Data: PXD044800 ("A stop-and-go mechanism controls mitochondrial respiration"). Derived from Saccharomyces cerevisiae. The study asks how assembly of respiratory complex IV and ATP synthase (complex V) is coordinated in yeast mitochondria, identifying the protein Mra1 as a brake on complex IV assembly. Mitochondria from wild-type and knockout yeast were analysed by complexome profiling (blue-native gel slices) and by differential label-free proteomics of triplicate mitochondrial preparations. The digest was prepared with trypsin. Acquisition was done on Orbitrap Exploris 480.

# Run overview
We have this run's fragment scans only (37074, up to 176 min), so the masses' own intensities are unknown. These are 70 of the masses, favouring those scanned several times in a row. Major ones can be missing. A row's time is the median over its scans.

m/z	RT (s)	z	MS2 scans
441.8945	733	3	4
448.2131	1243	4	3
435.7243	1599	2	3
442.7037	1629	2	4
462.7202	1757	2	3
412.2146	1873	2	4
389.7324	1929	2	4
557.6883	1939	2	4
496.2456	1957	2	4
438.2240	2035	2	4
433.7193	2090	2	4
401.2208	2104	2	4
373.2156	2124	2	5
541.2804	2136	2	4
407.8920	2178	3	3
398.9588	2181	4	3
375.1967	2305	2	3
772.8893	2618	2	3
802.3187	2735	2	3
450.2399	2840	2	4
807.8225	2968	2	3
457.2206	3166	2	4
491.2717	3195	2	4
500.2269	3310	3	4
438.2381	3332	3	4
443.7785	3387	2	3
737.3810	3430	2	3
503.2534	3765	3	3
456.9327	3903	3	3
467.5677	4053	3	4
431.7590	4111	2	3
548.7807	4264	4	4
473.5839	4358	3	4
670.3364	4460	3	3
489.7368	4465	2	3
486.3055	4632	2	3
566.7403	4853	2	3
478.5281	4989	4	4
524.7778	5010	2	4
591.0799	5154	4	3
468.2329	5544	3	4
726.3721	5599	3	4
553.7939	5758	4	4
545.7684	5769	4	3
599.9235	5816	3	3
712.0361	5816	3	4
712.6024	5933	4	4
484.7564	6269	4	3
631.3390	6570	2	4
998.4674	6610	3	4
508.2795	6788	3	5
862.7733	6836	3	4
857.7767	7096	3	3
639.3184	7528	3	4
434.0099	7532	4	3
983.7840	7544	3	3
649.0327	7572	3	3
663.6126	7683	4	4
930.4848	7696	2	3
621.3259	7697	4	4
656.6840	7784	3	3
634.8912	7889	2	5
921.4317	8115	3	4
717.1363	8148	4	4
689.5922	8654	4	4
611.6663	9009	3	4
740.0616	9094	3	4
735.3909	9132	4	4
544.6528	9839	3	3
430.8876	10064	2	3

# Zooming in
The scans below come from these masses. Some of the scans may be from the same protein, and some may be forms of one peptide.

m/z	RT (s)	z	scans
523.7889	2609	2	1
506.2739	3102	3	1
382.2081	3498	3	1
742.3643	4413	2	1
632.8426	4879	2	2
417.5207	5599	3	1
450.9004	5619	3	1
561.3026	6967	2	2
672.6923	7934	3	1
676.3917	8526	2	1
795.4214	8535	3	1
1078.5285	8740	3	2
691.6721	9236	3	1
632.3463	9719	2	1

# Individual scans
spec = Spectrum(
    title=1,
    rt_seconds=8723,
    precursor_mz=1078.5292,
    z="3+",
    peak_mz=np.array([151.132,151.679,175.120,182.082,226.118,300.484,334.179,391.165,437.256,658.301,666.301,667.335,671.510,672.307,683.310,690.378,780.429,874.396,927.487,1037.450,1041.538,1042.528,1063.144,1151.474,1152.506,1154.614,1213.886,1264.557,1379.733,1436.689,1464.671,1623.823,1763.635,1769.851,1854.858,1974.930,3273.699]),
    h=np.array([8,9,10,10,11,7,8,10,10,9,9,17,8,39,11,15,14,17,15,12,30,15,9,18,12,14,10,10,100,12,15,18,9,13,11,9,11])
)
Possible peptides: no reliable match

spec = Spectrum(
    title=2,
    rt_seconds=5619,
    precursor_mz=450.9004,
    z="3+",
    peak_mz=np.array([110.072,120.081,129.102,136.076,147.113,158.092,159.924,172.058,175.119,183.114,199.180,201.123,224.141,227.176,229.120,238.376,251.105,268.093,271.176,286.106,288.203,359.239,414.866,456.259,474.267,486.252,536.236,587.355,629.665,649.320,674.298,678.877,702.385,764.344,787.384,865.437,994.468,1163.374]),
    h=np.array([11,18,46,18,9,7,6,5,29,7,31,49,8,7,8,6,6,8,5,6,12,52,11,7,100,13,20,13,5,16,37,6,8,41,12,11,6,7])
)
Possible peptides:
* DIKEYDIDALR (prob. 99%)
From: Iron-sulfur clusters transporter ATM1, mitochondrial (ATM1, P40416)
What each peak is: 136.08 -> imm. Y, 158.09 -> y1-NH3, 175.12 -> y1, 201.12 -> a2, 229.12 -> b2, 271.18 -> y2-NH3, 288.20 -> y2, 359.24 -> y3, 456.26 -> y4-H2O, 474.27 -> y4, 486.25 -> b4, 536.24 -> int(KEYD), 587.36 -> y5, 649.32 -> b5, 702.39 -> y6, 764.34 -> b6, 865.44 -> y7, 994.47 -> y8

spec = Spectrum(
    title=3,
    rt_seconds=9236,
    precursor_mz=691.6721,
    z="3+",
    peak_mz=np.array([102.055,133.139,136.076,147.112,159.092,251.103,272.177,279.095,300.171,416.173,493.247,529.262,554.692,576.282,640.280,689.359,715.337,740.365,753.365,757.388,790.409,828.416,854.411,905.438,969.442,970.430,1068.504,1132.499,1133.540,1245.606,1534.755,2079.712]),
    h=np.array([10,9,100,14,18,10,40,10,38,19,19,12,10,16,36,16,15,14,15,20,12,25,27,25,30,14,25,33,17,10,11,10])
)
Possible peptides:
* WLISQEAIYDTIM(ox)NMTK (prob. 90%)
* WLISQEAIYDTIMNM(ox)TK (prob. 5%)
From: ATP synthase subunit a (ATP6, P00854)
What each peak is for the leading candidate: 102.06 -> imm. E, 136.08 -> imm. Y, 147.11 -> y1, 159.09 -> imm. W, 272.18 -> a2, 300.17 -> b2, 493.25 -> y4, 576.28 -> y5-CH4SO, 640.28 -> y5, 740.37 -> b6-NH3, 753.37 -> y6, 757.39 -> b6, 790.41 -> y7-CH4SO, 828.42 -> b7, 854.41 -> y7, 905.44 -> y8-CH4SO, 969.44 -> y8, 1068.50 -> y9-CH4SO, 1132.50 -> y9, 1245.61 -> y10

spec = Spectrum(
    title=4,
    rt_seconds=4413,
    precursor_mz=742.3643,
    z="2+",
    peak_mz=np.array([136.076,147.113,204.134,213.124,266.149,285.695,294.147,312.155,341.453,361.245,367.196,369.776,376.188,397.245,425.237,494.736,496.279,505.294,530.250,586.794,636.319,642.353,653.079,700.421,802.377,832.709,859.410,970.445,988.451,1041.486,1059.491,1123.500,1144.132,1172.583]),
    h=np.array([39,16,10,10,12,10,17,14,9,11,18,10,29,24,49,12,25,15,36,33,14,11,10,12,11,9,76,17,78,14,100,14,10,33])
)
Possible peptides:
* (pyro)-QTVLAEGC(cam)HGSLTK (prob. 99%)
From: Probable electron transfer flavoprotein-ubiquinone oxidoreductase, mitochondrial (CIR2, Q08822)
What each peak is: 147.11 -> y1, 294.15 -> b3-H2O, 312.16 -> b3, 361.25 -> y3, 397.25 -> a4, 425.24 -> b4, 494.74 -> y9^2+, 496.28 -> b5, 505.29 -> y5, 530.25 -> y10^2+, 586.79 -> y11^2+, 636.32 -> y12^2+, 642.35 -> y6, 802.38 -> y7, 859.41 -> y8, 970.45 -> y9-H2O, 988.45 -> y9, 1041.49 -> y10-H2O, 1059.49 -> y10, 1123.50 -> b11, 1172.58 -> y11

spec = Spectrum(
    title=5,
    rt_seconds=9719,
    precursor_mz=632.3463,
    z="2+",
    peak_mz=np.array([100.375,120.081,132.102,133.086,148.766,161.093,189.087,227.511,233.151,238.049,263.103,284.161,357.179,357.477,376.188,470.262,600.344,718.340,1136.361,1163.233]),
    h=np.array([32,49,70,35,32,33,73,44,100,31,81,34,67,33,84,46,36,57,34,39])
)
Possible peptides:
* FDIVDQLLSTL (prob. 90%)
From: Small ribosomal subunit protein mS35 (RSM24, Q03976)
What each peak is: 120.08 -> imm. F, 132.10 -> y1, 161.09 -> int(ST-CO), 189.09 -> int(ST), 233.15 -> y2, 263.10 -> b2, 357.18 -> int(DQL), 376.19 -> b3, 470.26 -> int(DQLL), 718.34 -> b6

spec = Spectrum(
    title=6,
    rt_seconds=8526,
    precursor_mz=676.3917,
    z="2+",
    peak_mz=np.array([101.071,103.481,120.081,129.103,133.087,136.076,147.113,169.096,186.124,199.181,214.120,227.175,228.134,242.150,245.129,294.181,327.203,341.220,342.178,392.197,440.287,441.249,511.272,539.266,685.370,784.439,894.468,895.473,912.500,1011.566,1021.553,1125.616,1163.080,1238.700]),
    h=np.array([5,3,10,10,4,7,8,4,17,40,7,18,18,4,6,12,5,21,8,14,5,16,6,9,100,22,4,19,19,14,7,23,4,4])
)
Possible peptides:
* ILNVQVPFFFK (prob. 99%)
From: Iron-sulfur clusters transporter ATM1, mitochondrial (ATM1, P40416)
What each peak is: 101.07 -> imm. Q, 120.08 -> imm. F, 129.10 -> y1-H2O, 147.11 -> y1, 186.12 -> int(NV-CO), 199.18 -> a2, 214.12 -> int(NV), 227.18 -> b2, 228.13 -> int(LN), 245.13 -> int(PF), 294.18 -> y2, 327.20 -> int(LNV), 341.22 -> b3, 342.18 -> int(NVQ), 392.20 -> int(PFF), 440.29 -> b4, 441.25 -> y3, 539.27 -> int(PFFF), 685.37 -> y5, 784.44 -> y6, 895.47 -> y7-NH3, 912.50 -> y7, 1011.57 -> y8, 1125.62 -> y9, 1238.70 -> y10

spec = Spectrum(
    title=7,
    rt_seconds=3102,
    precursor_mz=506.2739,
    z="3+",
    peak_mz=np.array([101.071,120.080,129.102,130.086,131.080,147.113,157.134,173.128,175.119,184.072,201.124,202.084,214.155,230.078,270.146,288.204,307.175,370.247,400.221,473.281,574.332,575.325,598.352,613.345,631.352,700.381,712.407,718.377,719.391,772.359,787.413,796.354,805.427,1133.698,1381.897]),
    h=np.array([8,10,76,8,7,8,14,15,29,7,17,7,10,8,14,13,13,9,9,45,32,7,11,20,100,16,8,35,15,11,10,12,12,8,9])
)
Possible peptides:
* LKQLDNSSGTGQLR (prob. 98%)
From: Probable electron transfer flavoprotein-ubiquinone oxidoreductase, mitochondrial (CIR2, Q08822)
What each peak is: 101.07 -> imm. Q, 175.12 -> y1, 184.07 -> int(NS-H2O), 202.08 -> int(NS), 230.08 -> int(DN), 288.20 -> y2, 307.18 -> y6-H2O^2+, 370.25 -> b3, 400.22 -> b7^2+, 473.28 -> y4, 574.33 -> y5, 598.35 -> b5, 613.35 -> y6-H2O, 631.35 -> y6, 700.38 -> y7-H2O, 712.41 -> b6, 718.38 -> y7, 787.41 -> y8-H2O, 805.43 -> y8

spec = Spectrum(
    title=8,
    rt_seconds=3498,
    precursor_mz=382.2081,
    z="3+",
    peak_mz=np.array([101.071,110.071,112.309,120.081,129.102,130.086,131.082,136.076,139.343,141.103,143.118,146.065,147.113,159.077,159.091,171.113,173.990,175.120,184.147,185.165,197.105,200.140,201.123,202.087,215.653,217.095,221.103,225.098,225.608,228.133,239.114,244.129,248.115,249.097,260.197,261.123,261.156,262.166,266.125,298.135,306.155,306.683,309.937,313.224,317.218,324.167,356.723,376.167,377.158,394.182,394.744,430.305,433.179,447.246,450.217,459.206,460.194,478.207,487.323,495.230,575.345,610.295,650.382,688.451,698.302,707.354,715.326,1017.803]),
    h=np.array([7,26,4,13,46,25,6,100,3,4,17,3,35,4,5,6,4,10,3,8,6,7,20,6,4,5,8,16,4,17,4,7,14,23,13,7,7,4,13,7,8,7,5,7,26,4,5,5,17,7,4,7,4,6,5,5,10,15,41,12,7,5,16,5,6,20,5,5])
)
Possible peptides:
* QHQTYGLGIK (prob. 99%)
From: Probable electron transfer flavoprotein-ubiquinone oxidoreductase, mitochondrial (CIR2, Q08822)
What each peak is: 101.07 -> a1, 110.07 -> imm. H, 129.10 -> y1-H2O, 130.09 -> y1-NH3, 136.08 -> imm. Y, 143.12 -> int(GL-CO), 147.11 -> y1, 171.11 -> int(GL), 215.65 -> y4^2+, 228.13 -> int(GLG), 239.11 -> b4-H2O^2+, 248.12 -> b4^2+, 249.10 -> b2-NH3, 260.20 -> y2, 266.13 -> b2, 317.22 -> y3, 376.17 -> b3-H2O, 377.16 -> b3-NH3, 394.18 -> b3, 430.31 -> y4, 478.21 -> b4-NH3, 487.32 -> y5, 495.23 -> b4, 650.38 -> y6, 715.33 -> b6

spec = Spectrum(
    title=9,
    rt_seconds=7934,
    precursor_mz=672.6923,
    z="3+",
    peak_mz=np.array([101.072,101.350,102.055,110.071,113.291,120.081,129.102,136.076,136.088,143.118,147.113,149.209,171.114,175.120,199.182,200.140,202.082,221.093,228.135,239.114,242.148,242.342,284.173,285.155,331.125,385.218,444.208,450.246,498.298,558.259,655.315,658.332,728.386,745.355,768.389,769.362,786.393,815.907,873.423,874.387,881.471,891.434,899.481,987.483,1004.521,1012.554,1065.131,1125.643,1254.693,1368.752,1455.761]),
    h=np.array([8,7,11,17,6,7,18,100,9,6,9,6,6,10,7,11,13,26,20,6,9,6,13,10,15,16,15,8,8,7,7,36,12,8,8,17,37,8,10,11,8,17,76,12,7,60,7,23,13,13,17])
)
Possible peptides:
* YGINLSNELILQC(cam)LTHK (prob. 99%)
From: Large ribosomal subunit protein mL57 (MRPL15, P36523)
What each peak is: 101.07 -> imm. Q, 102.06 -> imm. E, 110.07 -> imm. H, 129.10 -> y1-H2O, 136.08 -> imm. Y, 143.12 -> int(GI-CO), 147.11 -> y1, 171.11 -> int(GI), 200.14 -> int(IN-CO), 202.08 -> int(SN), 221.09 -> b2, 228.14 -> int(IN), 239.11 -> int(TH), 242.15 -> int(LQ), 284.17 -> y2, 285.16 -> int(GIN), 331.13 -> int(SNE), 385.22 -> y3, 444.21 -> int(LSNE), 450.25 -> y7^2+, 498.30 -> y4, 658.33 -> y5, 728.39 -> y12^2+, 745.36 -> b7-NH3, 768.39 -> y6-H2O, 769.36 -> y6-NH3, 786.39 -> y6, 873.42 -> b8-H2O, 874.39 -> b8-NH3, 881.47 -> y7-H2O, 891.43 -> b8, 899.48 -> y7, 987.48 -> b9-NH3, 1004.52 -> b9, 1012.55 -> y8, 1125.64 -> y9, 1254.69 -> y10, 1368.75 -> y11, 1455.76 -> y12

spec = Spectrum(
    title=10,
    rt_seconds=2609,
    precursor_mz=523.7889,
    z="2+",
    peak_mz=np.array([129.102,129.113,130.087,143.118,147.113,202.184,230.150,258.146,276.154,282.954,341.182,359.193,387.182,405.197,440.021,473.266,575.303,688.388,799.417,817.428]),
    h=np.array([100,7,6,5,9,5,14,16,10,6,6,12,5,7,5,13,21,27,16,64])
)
Possible peptides:
* TKELGLEEK (prob. 99%)
From: Small ribosomal subunit protein mS35 (RSM24, Q03976)
What each peak is: 129.10 -> y1-H2O, 130.09 -> y1-NH3, 147.11 -> y1, 230.15 -> b2, 258.15 -> y2-H2O, 276.15 -> y2, 341.18 -> b3-H2O, 359.19 -> b3, 405.20 -> y3, 473.27 -> y8^2+, 575.30 -> y5, 688.39 -> y6, 799.42 -> y7-H2O, 817.43 -> y7

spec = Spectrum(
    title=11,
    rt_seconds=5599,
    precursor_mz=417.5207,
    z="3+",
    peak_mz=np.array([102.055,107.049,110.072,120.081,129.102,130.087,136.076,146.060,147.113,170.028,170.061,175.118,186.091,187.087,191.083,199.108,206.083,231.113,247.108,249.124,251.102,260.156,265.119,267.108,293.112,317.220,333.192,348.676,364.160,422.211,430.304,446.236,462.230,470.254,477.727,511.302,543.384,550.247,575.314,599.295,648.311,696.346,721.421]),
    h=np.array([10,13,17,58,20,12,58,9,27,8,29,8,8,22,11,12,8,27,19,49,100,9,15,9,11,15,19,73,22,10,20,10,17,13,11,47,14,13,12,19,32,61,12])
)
Possible peptides:
* DYEFPEHWK (prob. 99%)
From: Small ribosomal subunit protein mS35 (RSM24, Q03976)
What each peak is: 102.06 -> imm. E, 110.07 -> imm. H, 120.08 -> imm. F, 129.10 -> y1-H2O, 130.09 -> y1-NH3, 136.08 -> imm. Y, 147.11 -> y1, 251.10 -> a2, 265.12 -> int(YE-CO), 267.11 -> int(EH), 293.11 -> int(YE), 333.19 -> y2, 348.68 -> y5^2+, 364.16 -> int(PEH), 422.21 -> y6^2+, 470.25 -> y3, 477.73 -> y7-H2O^2+, 599.30 -> y4, 696.35 -> y5

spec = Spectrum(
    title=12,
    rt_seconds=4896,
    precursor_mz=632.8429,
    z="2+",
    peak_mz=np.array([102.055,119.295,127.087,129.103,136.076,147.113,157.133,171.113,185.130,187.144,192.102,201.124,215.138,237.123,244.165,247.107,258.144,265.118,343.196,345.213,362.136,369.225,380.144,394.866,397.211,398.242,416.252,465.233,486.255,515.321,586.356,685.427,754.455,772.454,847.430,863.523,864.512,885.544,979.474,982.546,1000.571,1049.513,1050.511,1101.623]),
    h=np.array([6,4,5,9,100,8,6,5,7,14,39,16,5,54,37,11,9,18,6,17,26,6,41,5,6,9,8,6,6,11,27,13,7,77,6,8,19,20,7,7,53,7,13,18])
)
Possible peptides:
* YTDDKVSVIPK (prob. 98%)
From: Uncharacterized protein YNL165W (YNL165W, P53891)
What each peak is: 129.10 -> y1-H2O, 136.08 -> imm. Y, 147.11 -> y1, 237.12 -> a2, 244.17 -> y2, 247.11 -> b2-H2O, 265.12 -> b2, 343.20 -> int(DKV), 362.14 -> b3-H2O, 380.14 -> b3, 885.54 -> y8, 982.55 -> y9-H2O, 1000.57 -> y9, 1101.62 -> y10

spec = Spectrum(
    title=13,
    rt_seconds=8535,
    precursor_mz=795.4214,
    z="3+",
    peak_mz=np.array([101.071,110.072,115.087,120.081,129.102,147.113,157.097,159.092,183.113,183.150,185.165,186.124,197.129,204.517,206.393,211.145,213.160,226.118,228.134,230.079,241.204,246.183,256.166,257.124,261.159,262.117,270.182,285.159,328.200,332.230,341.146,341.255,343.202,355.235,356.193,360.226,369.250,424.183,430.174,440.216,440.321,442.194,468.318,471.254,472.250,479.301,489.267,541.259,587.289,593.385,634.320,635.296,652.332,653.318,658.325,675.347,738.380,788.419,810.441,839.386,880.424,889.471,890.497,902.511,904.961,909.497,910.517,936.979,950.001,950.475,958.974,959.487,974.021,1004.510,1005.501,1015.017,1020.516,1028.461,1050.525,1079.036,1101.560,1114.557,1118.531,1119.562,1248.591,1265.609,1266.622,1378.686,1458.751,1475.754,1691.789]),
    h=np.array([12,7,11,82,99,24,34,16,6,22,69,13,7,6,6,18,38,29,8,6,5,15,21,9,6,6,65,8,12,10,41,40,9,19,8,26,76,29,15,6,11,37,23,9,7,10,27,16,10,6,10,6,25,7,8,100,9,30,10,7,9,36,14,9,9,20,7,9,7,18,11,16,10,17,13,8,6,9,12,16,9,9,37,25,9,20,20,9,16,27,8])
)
Possible peptides:
* VIGVVPQDTPLFNDTIWENVK (prob. 99%)
From: Iron-sulfur clusters transporter ATM1, mitochondrial (ATM1, P40416)
What each peak is: 101.07 -> imm. Q, 120.08 -> imm. F, 129.10 -> y1-H2O, 147.11 -> y1, 157.10 -> int(GV), 159.09 -> imm. W, 183.15 -> int(PL-CO), 185.17 -> a2, 197.13 -> int(VP), 211.15 -> int(PL), 213.16 -> b2, 226.12 -> int(PQ), 230.08 -> int(ND), 246.18 -> y2, 256.17 -> int(GVV), 261.16 -> int(LF), 262.12 -> int(FN), 270.18 -> b3, 341.15 -> int(PQD), 341.26 -> a4, 343.20 -> y3-NH3, 360.23 -> y3, 369.25 -> b4, 430.17 -> int(WEN), 440.22 -> int(VPQD), 440.32 -> a5, 442.19 -> int(PQDT), 468.32 -> b5, 471.25 -> y4-H2O, 489.27 -> y4, 652.33 -> int(PQDTPL), 658.33 -> y5-NH3, 675.35 -> y5, 738.38 -> y12^2+, 788.42 -> y6, 889.47 -> y7, 909.50 -> b9, 950.48 -> y16-NH3^2+, 958.97 -> y16^2+, 1004.51 -> y8, 1118.53 -> y9, 1248.59 -> y10-NH3, 1265.61 -> y10, 1266.62 -> y10 isotope, 1378.69 -> y11, 1458.75 -> y12-NH3, 1475.75 -> y12

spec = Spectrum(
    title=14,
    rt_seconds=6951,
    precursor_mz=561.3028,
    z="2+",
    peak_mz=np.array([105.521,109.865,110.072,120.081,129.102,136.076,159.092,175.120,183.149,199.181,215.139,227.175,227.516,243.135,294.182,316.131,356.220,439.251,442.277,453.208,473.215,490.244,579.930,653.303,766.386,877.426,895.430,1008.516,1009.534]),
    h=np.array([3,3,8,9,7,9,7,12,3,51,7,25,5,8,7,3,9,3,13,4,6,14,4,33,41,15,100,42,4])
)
Possible peptides:
* ILELYWER (prob. 99%)
From: Small ribosomal subunit protein mS35 (RSM24, Q03976)
What each peak is: 136.08 -> imm. Y, 159.09 -> imm. W, 175.12 -> y1, 199.18 -> a2, 215.14 -> int(LE-CO), 227.18 -> b2, 243.14 -> int(LE), 316.13 -> int(WE), 356.22 -> b3, 473.22 -> y3-NH3, 490.24 -> y3, 653.30 -> y4, 766.39 -> y5, 877.43 -> y6-H2O, 895.43 -> y6, 1008.52 -> y7

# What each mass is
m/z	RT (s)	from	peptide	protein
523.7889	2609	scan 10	TKELGLEEK	RSM24
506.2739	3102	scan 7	LKQLDNSSGTGQLR	CIR2
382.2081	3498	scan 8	QHQTYGLGIK	CIR2
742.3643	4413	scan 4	(pyro)-QTVLAEGC(cam)HGSLTK	CIR2
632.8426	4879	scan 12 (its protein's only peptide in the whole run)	YTDDKVSVIPK	YNL165W (rests on one peptide)
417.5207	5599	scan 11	DYEFPEHWK	RSM24
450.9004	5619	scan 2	DIKEYDIDALR	ATM1
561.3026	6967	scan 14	ILELYWER	RSM24
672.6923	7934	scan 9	YGINLSNELILQC(cam)LTHK	MRPL15
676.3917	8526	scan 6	ILNVQVPFFFK	ATM1
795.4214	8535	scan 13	VIGVVPQDTPLFNDTIWENVK	ATM1
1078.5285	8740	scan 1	unknown	-
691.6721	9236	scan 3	WLISQEAIYDTIM(ox)NMTK (site uncertain)	ATP6
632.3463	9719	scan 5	FDIVDQLLSTL	RSM24

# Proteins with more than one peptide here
- Scans 2, 6 and 13: 3 peptides of Iron-sulfur clusters transporter ATM1, mitochondrial (ATM1, P40416). These scans cover residues 123-133, 499-509 and 511-531 of its 690 residues.
- Scans 4, 7 and 8: 3 peptides of Probable electron transfer flavoprotein-ubiquinone oxidoreductase, mitochondrial (CIR2, Q08822). These scans cover residues 81-94, 240-253 and 266-275 of its 631 residues.
- Scans 5, 10, 11 and 14: 4 peptides of Small ribosomal subunit protein mS35 (RSM24, Q03976). These scans cover residues 65-72, 206-214, 291-299 and 309-319 of its 319 residues.